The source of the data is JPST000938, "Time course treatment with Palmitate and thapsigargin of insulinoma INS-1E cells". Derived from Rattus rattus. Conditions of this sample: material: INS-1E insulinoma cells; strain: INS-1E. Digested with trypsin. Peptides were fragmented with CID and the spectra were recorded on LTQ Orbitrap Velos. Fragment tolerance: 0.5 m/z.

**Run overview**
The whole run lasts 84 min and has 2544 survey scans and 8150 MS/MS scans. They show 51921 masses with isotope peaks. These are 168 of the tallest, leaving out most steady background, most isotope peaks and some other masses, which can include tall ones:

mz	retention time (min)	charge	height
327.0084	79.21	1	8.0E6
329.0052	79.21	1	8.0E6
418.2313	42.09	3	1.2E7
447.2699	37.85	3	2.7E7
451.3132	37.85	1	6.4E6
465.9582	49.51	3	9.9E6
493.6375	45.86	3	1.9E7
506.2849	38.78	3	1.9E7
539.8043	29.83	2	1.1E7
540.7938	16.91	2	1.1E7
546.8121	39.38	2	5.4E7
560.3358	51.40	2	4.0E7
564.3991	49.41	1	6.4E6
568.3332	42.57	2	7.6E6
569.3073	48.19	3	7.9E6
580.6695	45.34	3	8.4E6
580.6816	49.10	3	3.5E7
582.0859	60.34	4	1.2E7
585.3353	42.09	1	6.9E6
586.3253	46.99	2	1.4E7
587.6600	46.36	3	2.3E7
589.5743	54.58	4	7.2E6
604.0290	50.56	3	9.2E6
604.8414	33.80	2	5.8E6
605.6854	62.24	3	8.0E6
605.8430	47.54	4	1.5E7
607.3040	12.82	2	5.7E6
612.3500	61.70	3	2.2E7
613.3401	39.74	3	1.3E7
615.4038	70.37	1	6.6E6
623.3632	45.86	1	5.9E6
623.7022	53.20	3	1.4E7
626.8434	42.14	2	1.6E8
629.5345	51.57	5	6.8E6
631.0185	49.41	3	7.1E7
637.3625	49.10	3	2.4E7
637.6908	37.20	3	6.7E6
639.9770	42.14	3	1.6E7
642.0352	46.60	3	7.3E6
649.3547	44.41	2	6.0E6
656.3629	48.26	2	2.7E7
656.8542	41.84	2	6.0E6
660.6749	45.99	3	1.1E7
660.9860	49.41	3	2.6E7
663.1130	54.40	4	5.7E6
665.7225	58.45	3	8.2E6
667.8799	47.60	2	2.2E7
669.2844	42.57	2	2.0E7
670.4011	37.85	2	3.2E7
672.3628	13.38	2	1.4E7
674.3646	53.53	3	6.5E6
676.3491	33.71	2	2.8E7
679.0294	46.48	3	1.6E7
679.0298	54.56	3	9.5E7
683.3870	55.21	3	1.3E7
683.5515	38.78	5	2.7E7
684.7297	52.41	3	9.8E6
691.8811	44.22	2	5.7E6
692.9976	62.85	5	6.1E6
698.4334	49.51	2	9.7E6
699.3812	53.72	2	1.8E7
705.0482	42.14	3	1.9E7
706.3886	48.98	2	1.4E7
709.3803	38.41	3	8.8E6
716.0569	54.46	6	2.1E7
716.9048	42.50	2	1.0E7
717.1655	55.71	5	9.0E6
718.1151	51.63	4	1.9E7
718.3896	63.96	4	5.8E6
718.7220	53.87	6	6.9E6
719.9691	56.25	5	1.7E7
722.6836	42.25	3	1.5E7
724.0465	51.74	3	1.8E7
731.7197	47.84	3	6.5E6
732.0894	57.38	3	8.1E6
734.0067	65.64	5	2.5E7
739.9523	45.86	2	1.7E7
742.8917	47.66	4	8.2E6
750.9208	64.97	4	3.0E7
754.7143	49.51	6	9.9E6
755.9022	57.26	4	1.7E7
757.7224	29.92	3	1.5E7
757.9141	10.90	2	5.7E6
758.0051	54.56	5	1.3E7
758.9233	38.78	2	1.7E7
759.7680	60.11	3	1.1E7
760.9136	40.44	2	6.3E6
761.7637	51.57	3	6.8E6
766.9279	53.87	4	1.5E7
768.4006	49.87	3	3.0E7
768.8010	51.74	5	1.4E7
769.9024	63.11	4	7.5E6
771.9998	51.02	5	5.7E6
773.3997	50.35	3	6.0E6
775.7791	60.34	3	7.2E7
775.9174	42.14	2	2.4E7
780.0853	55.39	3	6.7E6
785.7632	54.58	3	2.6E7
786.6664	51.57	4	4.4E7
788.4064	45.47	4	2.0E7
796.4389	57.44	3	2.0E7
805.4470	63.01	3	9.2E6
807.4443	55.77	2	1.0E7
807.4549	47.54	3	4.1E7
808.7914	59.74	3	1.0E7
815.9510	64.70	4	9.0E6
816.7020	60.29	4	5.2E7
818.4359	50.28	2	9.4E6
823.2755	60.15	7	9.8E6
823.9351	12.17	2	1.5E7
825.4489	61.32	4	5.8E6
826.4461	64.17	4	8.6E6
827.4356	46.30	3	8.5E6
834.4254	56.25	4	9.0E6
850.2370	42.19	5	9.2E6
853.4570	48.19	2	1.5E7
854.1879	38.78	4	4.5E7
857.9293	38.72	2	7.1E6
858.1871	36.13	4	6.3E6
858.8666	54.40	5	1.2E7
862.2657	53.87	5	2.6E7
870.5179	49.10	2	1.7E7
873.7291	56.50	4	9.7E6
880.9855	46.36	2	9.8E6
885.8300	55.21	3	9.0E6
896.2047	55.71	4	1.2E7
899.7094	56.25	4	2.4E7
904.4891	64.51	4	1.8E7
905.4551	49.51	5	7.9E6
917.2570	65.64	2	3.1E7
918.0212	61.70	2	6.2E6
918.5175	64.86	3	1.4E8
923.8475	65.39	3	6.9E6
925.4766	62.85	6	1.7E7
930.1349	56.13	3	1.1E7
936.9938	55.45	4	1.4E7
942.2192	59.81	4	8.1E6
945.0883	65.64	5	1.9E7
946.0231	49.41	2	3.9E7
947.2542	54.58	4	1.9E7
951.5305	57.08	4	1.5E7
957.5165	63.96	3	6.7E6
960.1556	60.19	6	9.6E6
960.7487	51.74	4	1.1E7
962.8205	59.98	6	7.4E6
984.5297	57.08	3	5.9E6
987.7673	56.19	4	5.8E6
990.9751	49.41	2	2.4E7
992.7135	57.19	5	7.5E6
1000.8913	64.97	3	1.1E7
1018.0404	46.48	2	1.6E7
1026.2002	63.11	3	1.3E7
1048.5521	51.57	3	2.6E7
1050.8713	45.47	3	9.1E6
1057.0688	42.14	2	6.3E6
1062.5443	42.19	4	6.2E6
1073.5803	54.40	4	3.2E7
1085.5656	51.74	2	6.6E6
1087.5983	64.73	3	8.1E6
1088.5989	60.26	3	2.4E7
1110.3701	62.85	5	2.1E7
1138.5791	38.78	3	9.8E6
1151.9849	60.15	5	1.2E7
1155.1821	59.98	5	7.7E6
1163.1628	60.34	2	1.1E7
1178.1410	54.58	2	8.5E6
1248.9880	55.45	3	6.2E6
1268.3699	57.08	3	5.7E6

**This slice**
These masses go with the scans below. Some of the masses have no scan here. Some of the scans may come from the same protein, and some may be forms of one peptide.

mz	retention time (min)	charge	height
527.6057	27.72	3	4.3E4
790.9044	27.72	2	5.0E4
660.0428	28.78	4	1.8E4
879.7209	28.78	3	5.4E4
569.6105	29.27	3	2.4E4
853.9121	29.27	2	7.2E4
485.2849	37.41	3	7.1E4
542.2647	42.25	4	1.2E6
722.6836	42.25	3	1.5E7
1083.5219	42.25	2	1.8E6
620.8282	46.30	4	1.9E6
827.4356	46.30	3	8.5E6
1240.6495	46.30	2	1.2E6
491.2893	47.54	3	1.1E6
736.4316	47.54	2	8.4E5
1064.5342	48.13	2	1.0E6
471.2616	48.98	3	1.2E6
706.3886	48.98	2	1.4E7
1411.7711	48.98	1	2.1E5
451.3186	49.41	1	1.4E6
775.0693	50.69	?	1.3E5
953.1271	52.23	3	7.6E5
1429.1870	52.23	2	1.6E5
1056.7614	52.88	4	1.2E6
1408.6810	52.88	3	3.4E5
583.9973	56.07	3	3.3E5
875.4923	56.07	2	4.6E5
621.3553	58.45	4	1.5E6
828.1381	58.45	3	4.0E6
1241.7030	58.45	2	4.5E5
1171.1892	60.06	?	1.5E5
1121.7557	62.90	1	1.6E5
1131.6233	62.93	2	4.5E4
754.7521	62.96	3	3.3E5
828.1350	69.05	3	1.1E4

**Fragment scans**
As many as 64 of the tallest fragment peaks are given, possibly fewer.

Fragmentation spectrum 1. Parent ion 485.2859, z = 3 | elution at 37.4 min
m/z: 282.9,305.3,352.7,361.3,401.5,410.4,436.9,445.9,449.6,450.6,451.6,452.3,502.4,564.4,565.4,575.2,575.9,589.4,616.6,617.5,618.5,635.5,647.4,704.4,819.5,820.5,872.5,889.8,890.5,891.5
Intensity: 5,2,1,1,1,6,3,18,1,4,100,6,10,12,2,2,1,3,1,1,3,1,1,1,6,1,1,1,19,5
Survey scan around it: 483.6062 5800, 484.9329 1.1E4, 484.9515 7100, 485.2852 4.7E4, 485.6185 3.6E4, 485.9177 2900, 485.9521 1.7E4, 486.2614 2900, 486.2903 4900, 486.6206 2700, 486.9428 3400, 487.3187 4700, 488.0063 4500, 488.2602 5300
Shortlist:
  [+304.2054]-GNLDDALK[+304.2054], 99%
From: Negative regulator of ubiquitin-like proteins 1 (Nub1, A0ABK0LZ87, Rattus norvegicus)
Peak assignments: y2 (564.4); y2^2 (282.9); b3 (589.4); b4 (704.4); b5 (819.5); b5^2 (410.4); b6 (890.5); b6^2 (445.9); b7^2 (502.4); y3-NH3 (618.5); b6-H2O^2 (436.9); y2 isotope (565.4); b5 isotope (820.5); b6 isotope (891.5)

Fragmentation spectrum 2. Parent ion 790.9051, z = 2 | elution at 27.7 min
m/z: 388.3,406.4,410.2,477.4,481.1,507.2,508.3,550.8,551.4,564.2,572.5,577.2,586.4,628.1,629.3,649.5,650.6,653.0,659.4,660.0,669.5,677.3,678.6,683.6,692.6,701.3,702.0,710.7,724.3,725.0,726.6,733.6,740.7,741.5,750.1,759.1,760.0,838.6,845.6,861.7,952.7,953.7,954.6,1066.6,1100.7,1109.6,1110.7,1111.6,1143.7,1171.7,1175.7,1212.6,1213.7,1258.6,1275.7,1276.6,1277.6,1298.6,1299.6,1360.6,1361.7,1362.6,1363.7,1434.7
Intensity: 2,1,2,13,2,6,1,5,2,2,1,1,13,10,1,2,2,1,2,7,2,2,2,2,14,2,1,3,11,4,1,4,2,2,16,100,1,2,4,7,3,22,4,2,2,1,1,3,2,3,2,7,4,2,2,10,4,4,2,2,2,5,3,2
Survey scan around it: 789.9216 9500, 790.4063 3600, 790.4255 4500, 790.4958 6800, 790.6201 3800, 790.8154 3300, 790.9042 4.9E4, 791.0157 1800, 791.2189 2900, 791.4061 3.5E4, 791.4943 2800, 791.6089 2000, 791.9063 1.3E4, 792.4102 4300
Shortlist:
  [+304.2054]-TK[+304.2054]DFAM[+15.9949]ED, 99%
From: Protein arginine N-methyltransferase 6 (Prmt6, A6HV52, Rattus norvegicus)
Peak assignments: y3 (410.2); y5 (628.1); y7 (1175.7); b2 (838.6); b3 (953.7); b4 (1100.7); b5 (1171.7); b5^2 (586.4); b7^2 (724.3); b3 isotope (954.6)

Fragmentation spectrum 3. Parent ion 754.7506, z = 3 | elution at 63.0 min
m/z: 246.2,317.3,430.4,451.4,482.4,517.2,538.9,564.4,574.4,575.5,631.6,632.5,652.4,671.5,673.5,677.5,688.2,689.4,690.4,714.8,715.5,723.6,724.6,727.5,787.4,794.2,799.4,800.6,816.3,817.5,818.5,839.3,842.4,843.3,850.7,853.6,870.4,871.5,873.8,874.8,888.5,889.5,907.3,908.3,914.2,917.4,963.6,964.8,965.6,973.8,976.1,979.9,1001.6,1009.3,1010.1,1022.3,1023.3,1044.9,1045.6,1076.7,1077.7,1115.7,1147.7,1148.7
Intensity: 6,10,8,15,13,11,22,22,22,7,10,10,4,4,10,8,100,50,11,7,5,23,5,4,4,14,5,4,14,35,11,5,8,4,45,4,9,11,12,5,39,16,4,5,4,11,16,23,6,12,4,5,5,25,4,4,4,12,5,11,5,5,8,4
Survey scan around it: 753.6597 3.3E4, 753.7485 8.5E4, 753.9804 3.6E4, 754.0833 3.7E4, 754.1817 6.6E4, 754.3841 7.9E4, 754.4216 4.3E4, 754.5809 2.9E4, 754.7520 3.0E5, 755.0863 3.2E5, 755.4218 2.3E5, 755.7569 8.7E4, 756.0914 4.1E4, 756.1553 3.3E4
Shortlist:
  [+304.2054]-EM[+15.9949]AVVLLANLAQGDSLAAR, 99%
From: AT-rich interaction domain 1A (Arid1a, D4A3E3, Rattus norvegicus)
Peak assignments: y2 (246.2); y3 (317.3); y4 (430.4); y5 (517.2); y6 (632.5); y7 (689.4); y8 (817.5); y9 (888.5); y10 (1001.6); y11 (1115.7); b3 (652.4); b5 (850.7); b6 (963.6); b6^2 (482.4); b7 (1076.7); b7^2 (538.9); b8 (1147.7); b8^2 (574.4); b9^2 (631.6); b10^2 (688.2); b11^2 (723.6); b13^2 (816.3); b14^2 (873.8); b15^2 (917.4); b16^2 (973.8); b17^2 (1009.3); b18^2 (1044.9); y7-H2O (671.5); y8-H2O (799.4); y9-NH3 (871.5); b16-H2O^2 (964.8); y7 isotope (690.4); y8 isotope (818.5); y9 isotope (889.5); b7 isotope (1077.7); b8 isotope (1148.7)

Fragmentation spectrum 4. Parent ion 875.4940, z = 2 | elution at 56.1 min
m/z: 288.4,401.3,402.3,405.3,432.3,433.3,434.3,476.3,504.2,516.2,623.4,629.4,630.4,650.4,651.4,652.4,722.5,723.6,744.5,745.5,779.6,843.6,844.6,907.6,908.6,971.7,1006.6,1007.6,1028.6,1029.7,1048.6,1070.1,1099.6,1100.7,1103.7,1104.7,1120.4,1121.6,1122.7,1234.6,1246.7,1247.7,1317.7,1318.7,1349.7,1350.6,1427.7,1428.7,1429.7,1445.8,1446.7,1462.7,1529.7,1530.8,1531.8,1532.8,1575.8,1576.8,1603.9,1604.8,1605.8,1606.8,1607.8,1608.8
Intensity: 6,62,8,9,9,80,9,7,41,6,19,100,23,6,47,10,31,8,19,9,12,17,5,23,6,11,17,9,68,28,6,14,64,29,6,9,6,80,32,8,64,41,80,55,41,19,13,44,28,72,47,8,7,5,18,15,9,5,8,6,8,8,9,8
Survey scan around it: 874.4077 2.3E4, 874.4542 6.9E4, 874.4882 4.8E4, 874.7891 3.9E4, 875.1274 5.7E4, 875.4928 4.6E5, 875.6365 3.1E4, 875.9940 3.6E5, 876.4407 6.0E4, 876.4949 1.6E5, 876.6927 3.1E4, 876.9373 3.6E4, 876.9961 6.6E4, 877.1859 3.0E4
Shortlist:
  [+304.2054]-QAFAGQVDLDLLR, 99%
From: E3 ubiquitin-protein ligase HERC2 (Herc2, A0A0G2JUC9, Rattus norvegicus)
Peak assignments: y2 (288.4); y3 (401.3); y4 (516.2); y5 (629.4); y6 (744.5); y7 (843.6); y8 (971.7); y9 (1028.6); y10 (1099.6); y11 (1246.7); y12 (1317.7); b1 (433.3); b2 (504.2); b3 (651.4); b4 (722.5); b5 (779.6); b6 (907.6); b7 (1006.6); b8 (1121.6); b9 (1234.6); b10 (1349.7); b11 (1462.7); b12 (1575.8); y12-H2O^2 (650.4); b8-H2O (1103.7); b8-NH3 (1104.7); b11-NH3 (1445.8); a1 (405.3); a2 (476.3); a3 (623.4); y3 isotope (402.3); b1 isotope (434.3); y5 isotope (630.4); b3 isotope (652.4); b4 isotope (723.6); y6 isotope (745.5); y7 isotope (844.6); b6 isotope (908.6); b7 isotope (1007.6); y9 isotope (1029.7); y10 isotope (1100.7); b8 isotope (1122.7); y11 isotope (1247.7); y12 isotope (1318.7); b10 isotope (1350.6); b11-NH3 isotope (1446.7); b12 isotope (1576.8)

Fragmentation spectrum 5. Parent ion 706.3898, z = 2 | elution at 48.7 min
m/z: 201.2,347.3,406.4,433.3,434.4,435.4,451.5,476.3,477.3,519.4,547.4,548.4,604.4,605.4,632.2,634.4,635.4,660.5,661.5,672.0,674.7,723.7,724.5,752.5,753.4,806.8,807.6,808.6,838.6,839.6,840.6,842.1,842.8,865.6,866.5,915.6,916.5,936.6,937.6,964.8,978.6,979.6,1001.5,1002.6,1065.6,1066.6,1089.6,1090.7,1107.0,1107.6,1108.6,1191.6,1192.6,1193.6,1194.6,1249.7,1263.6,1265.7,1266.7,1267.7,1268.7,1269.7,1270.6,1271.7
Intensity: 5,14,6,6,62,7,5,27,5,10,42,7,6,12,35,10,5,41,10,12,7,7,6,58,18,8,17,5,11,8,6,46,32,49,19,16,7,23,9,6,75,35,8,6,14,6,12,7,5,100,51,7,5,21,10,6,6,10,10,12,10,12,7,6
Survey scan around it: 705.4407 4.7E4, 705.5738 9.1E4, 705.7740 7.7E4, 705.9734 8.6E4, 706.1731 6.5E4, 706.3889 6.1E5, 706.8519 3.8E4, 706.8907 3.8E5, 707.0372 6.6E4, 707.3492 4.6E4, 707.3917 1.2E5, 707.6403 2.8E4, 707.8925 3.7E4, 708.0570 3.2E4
Shortlist:
  [+304.2054]-ELIFEETAR, 99%
From: Mitogen-activated protein kinase 1 (Mapk1, P63086, Rattus norvegicus)
Peak assignments: y3 (347.3); y4 (476.3); y5 (605.4); y6 (752.5); y7 (865.6); y7^2 (433.3); y8 (978.6); b1 (434.4); b2 (547.4); b3 (660.5); b4 (807.6); b5 (936.6); b6 (1065.6); a1 (406.4); a2 (519.4); b1 isotope (435.4); y4 isotope (477.3); b2 isotope (548.4); b3 isotope (661.5); y6 isotope (753.4); b4 isotope (808.6); y7 isotope (866.5); b5 isotope (937.6); y8 isotope (979.6); b6 isotope (1066.6)

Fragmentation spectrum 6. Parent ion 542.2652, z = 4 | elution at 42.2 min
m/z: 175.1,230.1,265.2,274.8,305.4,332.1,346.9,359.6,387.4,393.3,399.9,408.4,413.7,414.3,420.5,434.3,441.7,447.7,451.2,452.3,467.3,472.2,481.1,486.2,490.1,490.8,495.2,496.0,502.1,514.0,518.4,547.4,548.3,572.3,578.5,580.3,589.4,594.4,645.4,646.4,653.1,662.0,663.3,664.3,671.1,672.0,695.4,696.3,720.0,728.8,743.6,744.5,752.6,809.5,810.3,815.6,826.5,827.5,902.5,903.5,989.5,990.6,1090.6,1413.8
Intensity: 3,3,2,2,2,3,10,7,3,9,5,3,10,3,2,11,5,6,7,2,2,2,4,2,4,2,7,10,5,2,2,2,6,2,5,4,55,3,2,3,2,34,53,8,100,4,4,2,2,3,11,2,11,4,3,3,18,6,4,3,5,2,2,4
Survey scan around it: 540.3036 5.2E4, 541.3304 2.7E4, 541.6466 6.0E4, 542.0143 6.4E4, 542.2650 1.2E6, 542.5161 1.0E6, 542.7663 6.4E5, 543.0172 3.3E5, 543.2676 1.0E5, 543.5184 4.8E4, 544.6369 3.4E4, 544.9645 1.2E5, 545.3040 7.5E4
Shortlist:
  [+304.2054]-ENDYYTPTGEFRVDR, 99%
From: Dolichyl-diphosphooligosaccharide--protein glycosyltransferase subunit STT3A (Stt3a, A0A8I6AND0, Rattus norvegicus)
Peak assignments: y1 (175.1); y5^2 (346.9); y10^2 (589.4); y10^3 (393.3); y11^2 (671.1); y12^2 (752.6); b1 (434.3); b2 (548.3); b3 (663.3); b4 (826.5); b4^2 (413.7); b5 (989.5); b6 (1090.6); b7^2 (594.4); y10-H2O^2 (580.3); y11-H2O^2 (662.0); y12-H2O^2 (743.6); y12-H2O^3 (496.0); b3-NH3 (646.4); b10-H2O^2 (728.8); b3 isotope (664.3); b4 isotope (827.5); b5 isotope (990.6)

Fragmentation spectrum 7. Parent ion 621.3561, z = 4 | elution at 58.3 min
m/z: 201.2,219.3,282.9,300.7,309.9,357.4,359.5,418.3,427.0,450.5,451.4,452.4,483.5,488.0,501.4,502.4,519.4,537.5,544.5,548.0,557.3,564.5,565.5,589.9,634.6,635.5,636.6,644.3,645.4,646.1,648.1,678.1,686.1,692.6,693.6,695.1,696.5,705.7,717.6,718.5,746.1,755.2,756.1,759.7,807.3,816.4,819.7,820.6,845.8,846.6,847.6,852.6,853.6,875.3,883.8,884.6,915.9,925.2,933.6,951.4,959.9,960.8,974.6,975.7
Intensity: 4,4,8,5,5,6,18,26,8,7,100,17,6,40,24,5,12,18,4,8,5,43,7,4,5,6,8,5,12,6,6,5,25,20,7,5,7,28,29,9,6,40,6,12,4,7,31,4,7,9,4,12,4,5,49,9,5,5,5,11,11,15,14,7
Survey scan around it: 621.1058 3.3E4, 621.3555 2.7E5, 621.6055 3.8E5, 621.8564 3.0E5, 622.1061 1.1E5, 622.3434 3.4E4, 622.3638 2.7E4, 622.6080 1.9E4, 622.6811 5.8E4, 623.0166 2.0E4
Shortlist:
  [+304.2054]-ITVVQEVDTVEIC[+57.0215]GALK[+304.2054], 99%
From: Glycerol-3-phosphate dehydrogenase [NAD(+)], cytoplasmic (Gpd1, O35077, Rattus norvegicus)
Peak assignments: y1 (451.4); y2 (564.5); y2^2 (282.9); y3 (635.5); y4 (692.6); y5 (852.6); y6^2 (483.5); y7^2 (548.0); y9^2 (648.1); y10^2 (705.7); y11^2 (755.2); y12^2 (819.7); y13^2 (883.8); b1 (418.3); b2 (519.4); b4 (717.6); b4^2 (359.5); b6 (974.6); b6^2 (488.0); b7^2 (537.5); b9^2 (645.4); b10^2 (695.1); b11^2 (759.7); b2-H2O (501.4); b9-H2O^2 (636.6); b10-H2O^2 (686.1); y1 isotope (452.4); b2-H2O isotope (502.4); y2 isotope (565.5); y4 isotope (693.6); b4 isotope (718.5); y5 isotope (853.6); b6 isotope (975.7)

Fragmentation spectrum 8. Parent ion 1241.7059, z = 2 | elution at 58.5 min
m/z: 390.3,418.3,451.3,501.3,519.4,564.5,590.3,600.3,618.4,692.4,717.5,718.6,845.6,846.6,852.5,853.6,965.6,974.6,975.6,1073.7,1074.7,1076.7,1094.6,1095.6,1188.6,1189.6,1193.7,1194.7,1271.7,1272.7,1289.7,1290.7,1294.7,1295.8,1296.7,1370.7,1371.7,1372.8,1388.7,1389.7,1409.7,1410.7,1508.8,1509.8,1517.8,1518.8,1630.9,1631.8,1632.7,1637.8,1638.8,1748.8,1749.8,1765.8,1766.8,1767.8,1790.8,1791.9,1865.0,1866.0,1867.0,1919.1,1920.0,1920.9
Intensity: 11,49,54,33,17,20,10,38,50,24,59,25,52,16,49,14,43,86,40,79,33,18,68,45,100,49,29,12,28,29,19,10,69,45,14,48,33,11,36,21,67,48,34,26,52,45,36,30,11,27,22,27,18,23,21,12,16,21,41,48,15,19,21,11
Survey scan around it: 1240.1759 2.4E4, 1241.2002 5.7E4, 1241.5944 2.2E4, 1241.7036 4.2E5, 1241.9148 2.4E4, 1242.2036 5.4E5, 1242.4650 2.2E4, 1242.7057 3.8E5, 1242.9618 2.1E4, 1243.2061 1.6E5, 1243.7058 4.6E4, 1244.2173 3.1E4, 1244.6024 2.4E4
The same neutral mass as scan 7, at another charge and at about the same time. The peaks in common include scan 7's b1, b2, b4, b6, y1, y2, y4 and y5.
Shortlist:
  [+304.2054]-ITVVQEVDTVEIC[+57.0215]GALK[+304.2054], 99%
From: Glycerol-3-phosphate dehydrogenase [NAD(+)], cytoplasmic (Gpd1, O35077, Rattus norvegicus)
Peak assignments: y1 (451.3); y2 (564.5); y4 (692.4); y5 (852.5); y6 (965.6); y7 (1094.6); y8 (1193.7); y9 (1294.7); y10 (1409.7); y11 (1508.8); y12 (1637.8); y13 (1765.8); y14 (1865.0); b1 (418.3); b2 (519.4); b3 (618.4); b4 (717.5); b5 (845.6); b6 (974.6); b7 (1073.7); b8 (1188.6); b9 (1289.7); b10 (1388.7); b11 (1517.8); b12 (1630.9); b13 (1790.8); b15 (1919.1); y7-H2O (1076.7); y13-NH3 (1748.8); b2-H2O (501.3); b3-H2O (600.3); b9-H2O (1271.7); b9-NH3 (1272.7); a1 (390.3); a3 (590.3); b4 isotope (718.6); b5 isotope (846.6); y5 isotope (853.6); b6 isotope (975.6); b7 isotope (1074.7); y7 isotope (1095.6); b8 isotope (1189.6); y8 isotope (1194.7); b9 isotope (1290.7); y9 isotope (1295.8); b10 isotope (1389.7); y10 isotope (1410.7); y11 isotope (1509.8); b11 isotope (1518.8); b12 isotope (1631.8); y12 isotope (1638.8); y13-NH3 isotope (1749.8); y13 isotope (1766.8); b13 isotope (1791.9); y14 isotope (1866.0); b15 isotope (1920.0)

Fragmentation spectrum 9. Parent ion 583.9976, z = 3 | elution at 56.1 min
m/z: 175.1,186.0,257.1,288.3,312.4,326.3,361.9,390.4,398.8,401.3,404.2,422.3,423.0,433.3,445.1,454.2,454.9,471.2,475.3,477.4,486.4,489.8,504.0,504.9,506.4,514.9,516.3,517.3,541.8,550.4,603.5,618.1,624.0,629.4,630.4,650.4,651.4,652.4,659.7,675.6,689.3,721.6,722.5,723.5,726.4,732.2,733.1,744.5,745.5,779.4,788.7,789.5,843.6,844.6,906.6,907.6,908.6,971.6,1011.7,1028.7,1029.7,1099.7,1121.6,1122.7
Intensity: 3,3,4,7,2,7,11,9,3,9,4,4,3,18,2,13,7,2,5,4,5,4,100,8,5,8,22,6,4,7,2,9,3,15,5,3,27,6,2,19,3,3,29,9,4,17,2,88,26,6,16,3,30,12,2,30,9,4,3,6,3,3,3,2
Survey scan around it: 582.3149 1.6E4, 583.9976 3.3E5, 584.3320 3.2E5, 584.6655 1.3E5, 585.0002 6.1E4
The same neutral mass as scan 4, at another charge and at about the same time. Recurring here: that scan's y3, y4, y5, y6, y7, y8, y9 and y10.
Shortlist:
  [+304.2054]-QAFAGQVDLDLLR, 99%
From: E3 ubiquitin-protein ligase HERC2 (Herc2, A0A0G2JUC9, Rattus norvegicus)
Peak assignments: y1 (175.1); y2 (288.3); y3 (401.3); y4 (516.3); y5 (629.4); y6 (744.5); y7 (843.6); y7^2 (422.3); y8 (971.6); y9 (1028.7); y9^2 (514.9); y10 (1099.7); y10^2 (550.4); y11^2 (624.0); b1 (433.3); b3 (651.4); b4 (722.5); b4^2 (361.9); b5 (779.4); b5^2 (390.4); b6 (907.6); b6^2 (454.2); b7^2 (504.0); b8 (1121.6); b9^2 (618.1); b10^2 (675.6); b11^2 (732.2); b12^2 (788.7); y6-H2O (726.4); y12-H2O^2 (650.4); y4 isotope (517.3); y5 isotope (630.4); b3 isotope (652.4); b4 isotope (723.5); y6 isotope (745.5); y7 isotope (844.6); b6 isotope (908.6); y9 isotope (1029.7); b8 isotope (1122.7)

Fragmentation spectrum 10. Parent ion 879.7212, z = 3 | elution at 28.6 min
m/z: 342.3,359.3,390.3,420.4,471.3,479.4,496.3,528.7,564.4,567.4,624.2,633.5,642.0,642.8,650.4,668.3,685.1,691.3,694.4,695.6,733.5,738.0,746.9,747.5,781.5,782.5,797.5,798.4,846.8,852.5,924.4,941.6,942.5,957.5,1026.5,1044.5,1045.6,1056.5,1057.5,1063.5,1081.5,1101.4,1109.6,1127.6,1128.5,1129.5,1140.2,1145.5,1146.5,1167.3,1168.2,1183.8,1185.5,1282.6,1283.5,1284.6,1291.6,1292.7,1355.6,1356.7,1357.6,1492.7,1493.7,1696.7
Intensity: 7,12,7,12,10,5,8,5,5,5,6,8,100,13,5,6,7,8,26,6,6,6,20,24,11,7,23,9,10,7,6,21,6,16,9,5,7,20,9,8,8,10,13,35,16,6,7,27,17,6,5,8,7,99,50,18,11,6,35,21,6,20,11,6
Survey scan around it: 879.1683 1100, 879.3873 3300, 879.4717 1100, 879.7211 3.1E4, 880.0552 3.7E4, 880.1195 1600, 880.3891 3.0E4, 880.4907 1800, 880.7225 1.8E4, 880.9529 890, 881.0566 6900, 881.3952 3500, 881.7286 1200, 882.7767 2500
Shortlist:
  [+304.2054]-DM[+15.9949]TEC[+57.0215]STPLPEDC[+57.0215]SPTHSPR, 99%
From: A-kinase anchor protein 13 (Akap13, F1M3G7, Rattus norvegicus)
Peak assignments: y3 (359.3); y4 (496.3); y6 (694.4); y7 (781.5); y8 (941.6); y8^2 (471.3); y9 (1056.5); y9^2 (528.7); y10 (1185.5); y11 (1282.6); y11^2 (642.0); y13 (1492.7); y13^2 (746.9); y19^2 (1109.6); b1 (420.4); b2 (567.4); b3 (668.3); b5 (957.5); b6 (1044.5); b7 (1145.5); b9 (1355.6); b12 (1696.7); b17^2 (1140.2); b18^2 (1183.8); y3-NH3 (342.3); y8-NH3 (924.4); y13-H2O^2 (738.0); b3-H2O (650.4); b6-H2O (1026.5); b7-H2O (1127.6); b4 or y14^2 (797.5); y6 isotope (695.6); y8 isotope (942.5); y9 isotope (1057.5); b7-H2O isotope (1128.5); b7 isotope (1146.5); y11 isotope (1283.5); b9 isotope (1356.7); y13 isotope (1493.7)

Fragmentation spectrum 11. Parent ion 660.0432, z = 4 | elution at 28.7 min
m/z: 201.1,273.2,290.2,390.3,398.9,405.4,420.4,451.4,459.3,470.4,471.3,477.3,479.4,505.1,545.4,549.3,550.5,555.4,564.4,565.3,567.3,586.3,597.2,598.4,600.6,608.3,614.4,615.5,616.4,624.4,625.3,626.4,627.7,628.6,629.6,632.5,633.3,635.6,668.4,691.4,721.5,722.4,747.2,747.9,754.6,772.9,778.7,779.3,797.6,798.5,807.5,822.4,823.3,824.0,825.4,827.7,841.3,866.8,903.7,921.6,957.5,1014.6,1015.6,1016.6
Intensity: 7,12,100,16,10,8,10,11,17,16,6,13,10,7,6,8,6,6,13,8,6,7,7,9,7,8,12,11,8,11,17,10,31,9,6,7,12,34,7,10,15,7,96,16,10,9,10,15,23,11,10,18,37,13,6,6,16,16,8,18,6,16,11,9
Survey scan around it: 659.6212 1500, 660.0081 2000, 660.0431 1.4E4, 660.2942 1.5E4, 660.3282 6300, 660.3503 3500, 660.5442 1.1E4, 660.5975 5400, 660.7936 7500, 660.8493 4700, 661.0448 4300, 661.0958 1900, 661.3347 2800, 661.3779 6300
The same neutral mass as scan 10, at another charge and at about the same time. The peaks in common include scan 10's b1, b2, b3, b5 and y13^2.
Shortlist:
  [+304.2054]-DM[+15.9949]TEC[+57.0215]STPLPEDC[+57.0215]SPTHSPR, 90%
From: A-kinase anchor protein 13 (Akap13, F1M3G7, Rattus norvegicus)
Peak assignments: y5 (597.2); y13^2 (747.2); y15^2 (841.3); y16^3 (614.4); b1 (420.4); b2 (567.3); b3 (668.4); b5 (957.5); b2-H2O (549.3); b4-H2O (779.3); y14^2 or b4 (797.6)

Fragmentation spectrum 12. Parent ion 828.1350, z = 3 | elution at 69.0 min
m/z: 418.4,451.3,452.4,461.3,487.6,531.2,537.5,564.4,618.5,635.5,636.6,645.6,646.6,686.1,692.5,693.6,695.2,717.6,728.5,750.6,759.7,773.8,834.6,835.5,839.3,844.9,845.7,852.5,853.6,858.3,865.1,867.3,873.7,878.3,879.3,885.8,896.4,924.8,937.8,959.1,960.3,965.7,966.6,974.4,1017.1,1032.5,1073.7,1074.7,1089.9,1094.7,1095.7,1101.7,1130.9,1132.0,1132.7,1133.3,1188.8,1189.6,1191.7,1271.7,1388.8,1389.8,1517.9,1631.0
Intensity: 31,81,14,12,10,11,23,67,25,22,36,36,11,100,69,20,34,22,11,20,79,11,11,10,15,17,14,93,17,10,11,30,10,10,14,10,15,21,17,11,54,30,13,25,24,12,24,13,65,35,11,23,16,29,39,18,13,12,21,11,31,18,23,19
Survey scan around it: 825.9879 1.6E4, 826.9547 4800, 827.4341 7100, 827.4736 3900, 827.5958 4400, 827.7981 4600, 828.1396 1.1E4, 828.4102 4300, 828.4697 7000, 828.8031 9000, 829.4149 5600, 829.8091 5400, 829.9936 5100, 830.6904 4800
The same neutral mass as scan 7, in a different charge state, but 11 min later. Shared peaks include that scan's b9^2, b10^2, b11^2, y1, y2, y3, y4 and y5.
Shortlist:
  [+304.2054]-ITVVQEVDTVEIC[+57.0215]GALK[+304.2054], 99%
From: Glycerol-3-phosphate dehydrogenase [NAD(+)], cytoplasmic (Gpd1, O35077, Rattus norvegicus)
Peak assignments: y1 (451.3); y2 (564.4); y3 (635.5); y4 (692.5); y5 (852.5); y6 (965.7); y7 (1094.7); b1 (418.4); b3 (618.5); b4 (717.6); b7 (1073.7); b7^2 (537.5); b8 (1188.8); b9^2 (645.6); b10 (1388.8); b10^2 (695.2); b11 (1517.9); b11^2 (759.7); b12 (1631.0); b14^2 (924.8); b15^2 (960.3); y5-H2O (834.6); b9-H2O^2 (636.6); b10-H2O^2 (686.1); b11-H2O^2 (750.6); y1 isotope (452.4); y4 isotope (693.6); y5 isotope (853.6); y6 isotope (966.6); b7 isotope (1074.7); y7 isotope (1095.7); b8 isotope (1189.6); b10 isotope (1389.8)

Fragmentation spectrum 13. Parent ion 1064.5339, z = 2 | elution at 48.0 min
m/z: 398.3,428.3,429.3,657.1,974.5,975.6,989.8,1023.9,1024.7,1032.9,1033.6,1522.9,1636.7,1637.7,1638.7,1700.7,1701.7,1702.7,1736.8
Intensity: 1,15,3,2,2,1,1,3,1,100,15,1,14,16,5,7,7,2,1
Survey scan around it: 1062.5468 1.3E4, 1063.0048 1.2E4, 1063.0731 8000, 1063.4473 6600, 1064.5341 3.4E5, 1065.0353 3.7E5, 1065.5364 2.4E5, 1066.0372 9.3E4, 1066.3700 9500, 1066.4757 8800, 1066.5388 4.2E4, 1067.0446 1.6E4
Shortlist:
  [+42.0106]-AAAAAAGPEM[+15.9949]VRGQVFDVGPR, 60%
From: Mitogen-activated protein kinase 1 (Mapk1, P63086, Rattus norvegicus), if the peptide is right
Peak assignments: y4 (428.3); y9 (974.5); b5 (398.3); b17 (1700.7); y4 isotope (429.3); y9 isotope (975.6); b17 isotope (1701.7)

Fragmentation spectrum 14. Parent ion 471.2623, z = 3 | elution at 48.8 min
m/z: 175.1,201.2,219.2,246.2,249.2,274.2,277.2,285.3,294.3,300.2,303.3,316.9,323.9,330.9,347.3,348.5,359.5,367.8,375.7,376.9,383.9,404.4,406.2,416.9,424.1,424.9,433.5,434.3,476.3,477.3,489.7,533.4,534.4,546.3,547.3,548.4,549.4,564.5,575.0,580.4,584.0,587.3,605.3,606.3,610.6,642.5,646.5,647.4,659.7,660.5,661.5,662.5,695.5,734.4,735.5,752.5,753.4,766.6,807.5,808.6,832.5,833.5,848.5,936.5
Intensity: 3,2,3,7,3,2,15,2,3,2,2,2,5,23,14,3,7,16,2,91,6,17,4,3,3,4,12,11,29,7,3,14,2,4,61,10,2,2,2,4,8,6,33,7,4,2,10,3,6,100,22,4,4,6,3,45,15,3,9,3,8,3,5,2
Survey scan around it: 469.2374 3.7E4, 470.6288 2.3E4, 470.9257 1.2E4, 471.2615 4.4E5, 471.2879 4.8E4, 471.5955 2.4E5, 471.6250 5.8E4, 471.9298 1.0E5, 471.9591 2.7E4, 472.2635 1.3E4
Same neutral mass as scan 5, in a different charge state and at about the same time. The peaks in common include that scan's b3, b4, b5, y3, y4, y5, y6 and y7^2.
Shortlist:
  [+304.2054]-ELIFEETAR, 99%
From: Mitogen-activated protein kinase 1 (Mapk1, P63086, Rattus norvegicus)
Peak assignments: y1 (175.1); y2 (246.2); y3 (347.3); y4 (476.3); y5 (605.3); y5^2 (303.3); y6 (752.5); y6^2 (376.9); y7^2 (433.5); b2 (547.3); b3 (660.5); b3^2 (330.9); b4 (807.5); b4^2 (404.4); b5 (936.5); b6^2 (533.4); b7^2 (584.0); y5-H2O (587.3); y6-H2O (734.4); y6-H2O^2 (367.8); b3-H2O (642.5); a1 (406.2); y4 isotope (477.3); b2 isotope (548.4); y5 isotope (606.3); b3 isotope (661.5); y6-H2O isotope (735.5); y6 isotope (753.4); b4 isotope (808.6)

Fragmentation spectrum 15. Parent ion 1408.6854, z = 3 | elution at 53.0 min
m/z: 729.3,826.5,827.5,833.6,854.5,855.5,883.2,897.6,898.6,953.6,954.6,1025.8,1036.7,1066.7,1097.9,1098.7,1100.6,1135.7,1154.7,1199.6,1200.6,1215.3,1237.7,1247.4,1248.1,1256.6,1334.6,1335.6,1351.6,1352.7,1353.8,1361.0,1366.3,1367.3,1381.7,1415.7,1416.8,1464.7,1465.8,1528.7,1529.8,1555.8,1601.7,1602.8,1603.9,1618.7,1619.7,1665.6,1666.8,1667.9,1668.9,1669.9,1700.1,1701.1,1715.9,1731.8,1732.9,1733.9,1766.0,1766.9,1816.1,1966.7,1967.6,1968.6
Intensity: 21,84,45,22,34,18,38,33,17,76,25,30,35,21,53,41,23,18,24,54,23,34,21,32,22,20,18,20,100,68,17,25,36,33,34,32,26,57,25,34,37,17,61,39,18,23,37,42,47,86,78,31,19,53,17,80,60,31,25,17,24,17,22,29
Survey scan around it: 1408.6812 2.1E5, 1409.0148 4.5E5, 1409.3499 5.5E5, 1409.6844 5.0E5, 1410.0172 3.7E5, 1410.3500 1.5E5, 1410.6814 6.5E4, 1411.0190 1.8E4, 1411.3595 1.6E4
Shortlist:
  [+304.2054]-NANSYVM[+15.9949]VGTFNLPSDGSAVDVHINM[+15.9949]EQAPIQSEPR, 90%
From: Large proline-rich protein BAG6 (Bag6, Q6MG49, Rattus norvegicus)
Peak assignments: y6 (729.3); y7 (826.5); y8 (897.6); y10 (1154.7); y12 (1415.7); y13 (1528.7); y14 (1665.6); y14^2 (833.6); y15^2 (883.2); y20^2 (1097.9); y23^2 (1247.4); y25^2 (1361.0); b5 (854.5); b6 (953.6); b7 (1100.6); b8 (1199.6); b9 (1256.6); b12 (1618.7); b13 (1731.8); b29^2 (1700.1); y18^2 or y9 (1025.8); y7 isotope (827.5); b5 isotope (855.5); y8 isotope (898.6); b6 isotope (954.6); b8 isotope (1200.6); y12 isotope (1416.8); y13 isotope (1529.8); y14 isotope (1666.8); b13 isotope (1732.9)

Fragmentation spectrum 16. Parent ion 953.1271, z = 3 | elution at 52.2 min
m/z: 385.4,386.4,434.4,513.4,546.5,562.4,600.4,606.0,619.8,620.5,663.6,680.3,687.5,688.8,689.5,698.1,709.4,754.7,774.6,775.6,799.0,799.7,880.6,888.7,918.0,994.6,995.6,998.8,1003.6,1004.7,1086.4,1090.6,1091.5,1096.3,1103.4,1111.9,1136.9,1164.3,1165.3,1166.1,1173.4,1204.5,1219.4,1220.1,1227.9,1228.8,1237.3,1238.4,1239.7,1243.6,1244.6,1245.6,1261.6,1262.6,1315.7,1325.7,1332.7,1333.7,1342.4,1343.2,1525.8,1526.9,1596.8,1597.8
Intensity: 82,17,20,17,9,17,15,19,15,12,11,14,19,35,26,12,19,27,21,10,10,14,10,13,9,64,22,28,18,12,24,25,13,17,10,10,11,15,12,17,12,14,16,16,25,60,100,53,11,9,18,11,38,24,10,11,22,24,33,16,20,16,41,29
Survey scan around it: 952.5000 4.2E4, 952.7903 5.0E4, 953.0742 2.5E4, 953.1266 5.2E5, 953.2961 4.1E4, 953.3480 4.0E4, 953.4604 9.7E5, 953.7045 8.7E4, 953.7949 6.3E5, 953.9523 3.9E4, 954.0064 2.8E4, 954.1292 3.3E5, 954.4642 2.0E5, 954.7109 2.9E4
Shortlist:
  [+304.2054]-EQFGNNPFSSLAGNSDNSSSQPLR, 99%
From: Ubiquilin-4 (Ubqln4, D4A3P1, Rattus norvegicus)
Peak assignments: y3 (385.4); y4 (513.4); y5 (600.4); y6 (687.5); y7 (774.6); y8 (888.7); y9 (1003.6); y10 (1090.6); y11 (1204.5); y12 (1261.6); y13 (1332.7); b1 (434.4); b2 (562.4); b3 (709.4); b5 (880.6); b6 (994.6); b9 (1325.7); b11 (1525.8); b12 (1596.8); b12^2 (799.0); b18^2 (1086.4); b20^2 (1173.4); b21^2 (1237.3); b23^2 (1342.4); y13-NH3 (1315.7); b20-H2O^2 (1164.3); y3 isotope (386.4); y7 isotope (775.6); b6 isotope (995.6); y9 isotope (1004.7); y12 isotope (1262.6); b11 isotope (1526.9); b12 isotope (1597.8)

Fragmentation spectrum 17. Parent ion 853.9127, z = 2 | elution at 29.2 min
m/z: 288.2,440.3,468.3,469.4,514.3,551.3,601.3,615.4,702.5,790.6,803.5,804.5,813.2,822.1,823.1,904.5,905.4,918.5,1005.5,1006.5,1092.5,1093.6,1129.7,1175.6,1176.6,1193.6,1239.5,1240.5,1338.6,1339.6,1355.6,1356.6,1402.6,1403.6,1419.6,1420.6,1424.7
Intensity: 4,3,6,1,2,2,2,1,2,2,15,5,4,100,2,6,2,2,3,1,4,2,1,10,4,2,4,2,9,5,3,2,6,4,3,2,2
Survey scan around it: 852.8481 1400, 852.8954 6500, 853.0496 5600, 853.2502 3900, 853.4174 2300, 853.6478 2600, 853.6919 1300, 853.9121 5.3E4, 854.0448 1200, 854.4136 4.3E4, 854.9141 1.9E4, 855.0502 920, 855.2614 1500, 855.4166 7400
Shortlist:
  [+304.2054]-YM[+15.9949]SSDTTSPELR, 99%
From: Paired amphipathic helix protein Sin3a (Sin3a, D3ZBP2, Rattus norvegicus)
Peak assignments: y2 (288.2); y4 (514.3); y5 (601.3); y7 (803.5); y10 (1092.5); y11 (1239.5); b1 (468.3); b2 (615.4); b5 (904.5); b8 (1193.6); b10 (1419.6); b8-H2O (1175.6); b10-NH3 (1402.6); a1 (440.3); b1 isotope (469.4); y7 isotope (804.5); b5 isotope (905.4); y10 isotope (1093.6); b8-H2O isotope (1176.6); y11 isotope (1240.5); b10-NH3 isotope (1403.6); b10 isotope (1420.6)

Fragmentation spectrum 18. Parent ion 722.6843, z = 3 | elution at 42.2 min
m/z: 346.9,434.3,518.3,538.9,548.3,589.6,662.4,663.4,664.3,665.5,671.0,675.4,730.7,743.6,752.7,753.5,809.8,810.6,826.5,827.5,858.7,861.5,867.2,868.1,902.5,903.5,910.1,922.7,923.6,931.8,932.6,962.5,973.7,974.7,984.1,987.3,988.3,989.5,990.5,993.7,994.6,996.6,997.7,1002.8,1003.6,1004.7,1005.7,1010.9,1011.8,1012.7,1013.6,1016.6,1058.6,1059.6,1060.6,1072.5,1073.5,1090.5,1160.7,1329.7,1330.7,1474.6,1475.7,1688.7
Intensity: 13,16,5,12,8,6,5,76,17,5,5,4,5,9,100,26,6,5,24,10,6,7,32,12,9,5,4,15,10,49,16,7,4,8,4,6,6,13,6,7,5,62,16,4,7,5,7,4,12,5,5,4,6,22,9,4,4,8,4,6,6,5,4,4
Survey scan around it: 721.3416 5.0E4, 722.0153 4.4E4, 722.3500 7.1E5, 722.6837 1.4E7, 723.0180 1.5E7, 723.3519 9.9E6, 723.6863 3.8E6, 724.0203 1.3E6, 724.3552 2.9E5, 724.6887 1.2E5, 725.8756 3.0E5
Same neutral mass as scan 6, at another charge and at about the same time. Recurring here: that scan's b3, b4, b5, b6, y5^2, y10^2, y11^2 and y12^2.
Shortlist:
  [+304.2054]-ENDYYTPTGEFRVDR, 99%
From: Dolichyl-diphosphooligosaccharide--protein glycosyltransferase subunit STT3A (Stt3a, A0A8I6AND0, Rattus norvegicus)
Peak assignments: y5^2 (346.9); y9^2 (538.9); y10^2 (589.6); y11^2 (671.0); y12^2 (752.7); y13^2 (809.8); y14^2 (867.2); b1 (434.3); b2 (548.3); b3 (663.4); b4 (826.5); b5 (989.5); b6 (1090.5); b10 (1474.6); b14^2 (996.6); y5-NH3 (675.4); y8-NH3 (962.5); y9-H2O (1058.6); y9-NH3 (1059.6); y12-H2O^2 (743.6); b6-H2O (1072.5); b6-NH3 (1073.5); b3 isotope (664.3); b4 isotope (827.5); b5 isotope (990.5); y9-NH3 isotope (1060.6); b10 isotope (1475.7)

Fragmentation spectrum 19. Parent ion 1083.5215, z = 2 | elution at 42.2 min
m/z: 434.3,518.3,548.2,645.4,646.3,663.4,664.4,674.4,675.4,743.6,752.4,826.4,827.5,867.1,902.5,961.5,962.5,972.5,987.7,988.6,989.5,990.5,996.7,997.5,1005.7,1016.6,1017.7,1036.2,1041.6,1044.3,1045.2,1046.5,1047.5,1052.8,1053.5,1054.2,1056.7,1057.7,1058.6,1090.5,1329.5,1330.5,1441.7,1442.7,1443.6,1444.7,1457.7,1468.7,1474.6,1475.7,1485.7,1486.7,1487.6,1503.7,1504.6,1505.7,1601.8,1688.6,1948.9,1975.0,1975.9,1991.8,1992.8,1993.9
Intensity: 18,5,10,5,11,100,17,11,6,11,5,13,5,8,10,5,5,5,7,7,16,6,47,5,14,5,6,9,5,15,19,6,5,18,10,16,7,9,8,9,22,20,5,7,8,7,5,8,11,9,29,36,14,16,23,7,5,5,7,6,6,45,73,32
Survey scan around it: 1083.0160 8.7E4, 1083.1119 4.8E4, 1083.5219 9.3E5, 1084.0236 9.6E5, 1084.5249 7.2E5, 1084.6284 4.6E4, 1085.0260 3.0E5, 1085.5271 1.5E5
The same neutral mass as scan 18, in a different charge state and at about the same time. Recurring here: scan 18's b3, b4, b5, b6, b10, b14^2, y12^2 and y14^2.
Shortlist:
  [+304.2054]-ENDYYTPTGEFRVDR, 99%
From: Dolichyl-diphosphooligosaccharide--protein glycosyltransferase subunit STT3A (Stt3a, A0A8I6AND0, Rattus norvegicus)
Peak assignments: y12 (1503.7); y12^2 (752.4); y14^2 (867.1); b1 (434.3); b2 (548.2); b3 (663.4); b4 (826.4); b5 (989.5); b6 (1090.5); b10 (1474.6); b14 (1991.8); b14^2 (996.7); y5-H2O (674.4); y12-H2O (1485.7); y12-NH3 (1486.7); y13-NH3 (1601.8); b3-H2O (645.4); b3-NH3 (646.3); b5-NH3 (972.5); b10-NH3 (1457.7); b14-NH3 (1975.0); b3 isotope (664.4); b4 isotope (827.5); b5 isotope (990.5); b10 isotope (1475.7); y12-NH3 isotope (1487.6); b14-NH3 isotope (1975.9)

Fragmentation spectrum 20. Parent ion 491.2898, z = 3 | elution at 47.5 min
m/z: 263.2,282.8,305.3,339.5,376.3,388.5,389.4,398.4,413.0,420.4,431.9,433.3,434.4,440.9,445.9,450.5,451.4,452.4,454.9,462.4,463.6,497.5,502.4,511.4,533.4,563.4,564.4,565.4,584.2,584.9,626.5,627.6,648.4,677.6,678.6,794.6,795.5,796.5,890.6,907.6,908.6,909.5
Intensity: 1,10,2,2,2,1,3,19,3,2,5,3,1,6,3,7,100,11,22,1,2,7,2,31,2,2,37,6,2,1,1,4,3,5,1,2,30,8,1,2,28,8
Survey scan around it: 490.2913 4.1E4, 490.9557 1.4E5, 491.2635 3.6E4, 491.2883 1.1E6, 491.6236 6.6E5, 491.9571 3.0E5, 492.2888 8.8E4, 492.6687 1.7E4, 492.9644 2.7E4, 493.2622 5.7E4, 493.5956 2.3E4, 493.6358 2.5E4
Shortlist:
  [+304.2054]-FLLVMLSMLT, 95%
From: E3 ubiquitin-protein ligase HERC2 (Herc2, A0A0G2JUC9, Rattus norvegicus)
Peak assignments: y4 (451.4); y5 (564.4); y7 (794.6); y8 (907.6); b5 (908.6); b5^2 (454.9); b6^2 (511.4); y4-H2O (433.3); b5 isotope (909.5)

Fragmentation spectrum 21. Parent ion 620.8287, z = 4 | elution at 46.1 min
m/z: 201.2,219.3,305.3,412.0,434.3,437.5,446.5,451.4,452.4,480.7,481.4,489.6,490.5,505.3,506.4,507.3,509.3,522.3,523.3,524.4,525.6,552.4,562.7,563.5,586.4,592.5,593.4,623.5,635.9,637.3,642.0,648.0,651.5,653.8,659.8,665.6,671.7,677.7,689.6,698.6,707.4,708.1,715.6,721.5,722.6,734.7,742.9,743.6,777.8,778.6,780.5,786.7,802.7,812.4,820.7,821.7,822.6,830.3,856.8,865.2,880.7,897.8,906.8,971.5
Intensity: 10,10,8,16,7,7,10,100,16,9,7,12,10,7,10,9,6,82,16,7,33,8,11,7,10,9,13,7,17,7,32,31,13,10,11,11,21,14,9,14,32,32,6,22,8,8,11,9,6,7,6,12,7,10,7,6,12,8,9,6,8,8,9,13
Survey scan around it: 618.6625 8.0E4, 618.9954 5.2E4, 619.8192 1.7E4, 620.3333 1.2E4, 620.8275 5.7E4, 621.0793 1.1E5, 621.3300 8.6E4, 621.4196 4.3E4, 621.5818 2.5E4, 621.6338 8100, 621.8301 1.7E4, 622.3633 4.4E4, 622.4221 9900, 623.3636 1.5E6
Shortlist:
  [+304.2054]-FGIVTSSAGTGTTEDTEAK[+304.2054], 99%
From: SAP domain-containing ribonucleoprotein (Sarnp, Q498U4, Rattus norvegicus)
Peak assignments: y1 (451.4); y2 (522.3); y3 (651.5); y11^2 (707.4); y13^2 (786.7); y14^2 (830.3); y15^2 (880.7); b2 (509.3); b4 (721.5); b5 (822.6); b11^2 (642.0); b15^2 (865.2); y11-H2O^2 (698.6); a2 (481.4); y12^2 or b13^2 (742.9); y2 isotope (523.3); b4 isotope (722.6)

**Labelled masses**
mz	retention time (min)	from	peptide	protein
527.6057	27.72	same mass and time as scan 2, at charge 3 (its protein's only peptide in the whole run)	[+304.2054]-TK[+304.2054]DFAM[+15.9949]ED	Prmt6 (rests on one peptide)
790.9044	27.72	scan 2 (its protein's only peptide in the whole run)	[+304.2054]-TK[+304.2054]DFAM[+15.9949]ED	Prmt6 (rests on one peptide)
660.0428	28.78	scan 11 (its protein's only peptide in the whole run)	[+304.2054]-DM[+15.9949]TEC[+57.0215]STPLPEDC[+57.0215]SPTHSPR	Akap13 (rests on one peptide)
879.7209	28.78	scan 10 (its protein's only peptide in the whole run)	[+304.2054]-DM[+15.9949]TEC[+57.0215]STPLPEDC[+57.0215]SPTHSPR	Akap13 (rests on one peptide)
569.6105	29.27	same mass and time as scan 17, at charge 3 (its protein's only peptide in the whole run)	[+304.2054]-YM[+15.9949]SSDTTSPELR	Sin3a (rests on one peptide)
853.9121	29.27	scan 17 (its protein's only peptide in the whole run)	[+304.2054]-YM[+15.9949]SSDTTSPELR	Sin3a (rests on one peptide)
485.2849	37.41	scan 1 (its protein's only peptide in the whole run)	[+304.2054]-GNLDDALK[+304.2054]	Nub1 (rests on one peptide)
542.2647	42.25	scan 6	[+304.2054]-ENDYYTPTGEFRVDR	Stt3a
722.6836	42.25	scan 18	[+304.2054]-ENDYYTPTGEFRVDR	Stt3a
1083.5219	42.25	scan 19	[+304.2054]-ENDYYTPTGEFRVDR	Stt3a
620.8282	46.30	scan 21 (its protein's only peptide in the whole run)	[+304.2054]-FGIVTSSAGTGTTEDTEAK[+304.2054]	Sarnp (rests on one peptide)
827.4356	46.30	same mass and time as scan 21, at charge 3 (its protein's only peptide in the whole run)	[+304.2054]-FGIVTSSAGTGTTEDTEAK[+304.2054]	Sarnp (rests on one peptide)
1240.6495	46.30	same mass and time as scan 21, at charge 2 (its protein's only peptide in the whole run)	[+304.2054]-FGIVTSSAGTGTTEDTEAK[+304.2054]	Sarnp (rests on one peptide)
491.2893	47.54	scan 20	[+304.2054]-FLLVMLSMLT	Herc2
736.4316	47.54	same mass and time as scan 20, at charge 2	[+304.2054]-FLLVMLSMLT	Herc2
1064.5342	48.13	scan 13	[+42.0106]-AAAAAAGPEM[+15.9949]VRGQVFDVGPR (uncertain)	Mapk1, if the peptide is right
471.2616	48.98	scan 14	[+304.2054]-ELIFEETAR	Mapk1
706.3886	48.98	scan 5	[+304.2054]-ELIFEETAR	Mapk1
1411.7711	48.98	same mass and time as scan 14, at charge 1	[+304.2054]-ELIFEETAR	Mapk1
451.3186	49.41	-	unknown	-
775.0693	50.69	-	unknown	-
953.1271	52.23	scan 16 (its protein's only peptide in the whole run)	[+304.2054]-EQFGNNPFSSLAGNSDNSSSQPLR	Ubqln4 (rests on one peptide)
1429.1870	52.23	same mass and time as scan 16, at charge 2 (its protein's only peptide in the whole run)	[+304.2054]-EQFGNNPFSSLAGNSDNSSSQPLR	Ubqln4 (rests on one peptide)
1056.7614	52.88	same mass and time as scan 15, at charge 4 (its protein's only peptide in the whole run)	[+304.2054]-NANSYVM[+15.9949]VGTFNLPSDGSAVDVHINM[+15.9949]EQAPIQSEPR	Bag6 (rests on one peptide)
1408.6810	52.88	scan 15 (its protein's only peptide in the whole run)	[+304.2054]-NANSYVM[+15.9949]VGTFNLPSDGSAVDVHINM[+15.9949]EQAPIQSEPR	Bag6 (rests on one peptide)
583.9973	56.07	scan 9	[+304.2054]-QAFAGQVDLDLLR	Herc2
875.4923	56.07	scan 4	[+304.2054]-QAFAGQVDLDLLR	Herc2
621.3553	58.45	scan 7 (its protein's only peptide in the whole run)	[+304.2054]-ITVVQEVDTVEIC[+57.0215]GALK[+304.2054]	Gpd1 (rests on one peptide)
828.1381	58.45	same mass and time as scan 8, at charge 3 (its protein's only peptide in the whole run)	[+304.2054]-ITVVQEVDTVEIC[+57.0215]GALK[+304.2054]	Gpd1 (rests on one peptide)
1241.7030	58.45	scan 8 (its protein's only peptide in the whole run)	[+304.2054]-ITVVQEVDTVEIC[+57.0215]GALK[+304.2054]	Gpd1 (rests on one peptide)
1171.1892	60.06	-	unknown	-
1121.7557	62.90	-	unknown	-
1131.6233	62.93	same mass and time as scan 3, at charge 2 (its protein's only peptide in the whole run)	[+304.2054]-EM[+15.9949]AVVLLANLAQGDSLAAR	Arid1a (rests on one peptide)
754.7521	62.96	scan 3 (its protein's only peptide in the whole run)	[+304.2054]-EM[+15.9949]AVVLLANLAQGDSLAAR	Arid1a (rests on one peptide)
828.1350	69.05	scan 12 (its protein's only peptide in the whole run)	[+304.2054]-ITVVQEVDTVEIC[+57.0215]GALK[+304.2054]	Gpd1 (rests on one peptide)

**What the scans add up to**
- Scans 4, 9 and 20: 2 peptides of E3 ubiquitin-protein ligase HERC2 (Herc2, A0A0G2JUC9, Rattus norvegicus). These scans cover residues 1786-1795 and 2306-2318 of its 4836 residues.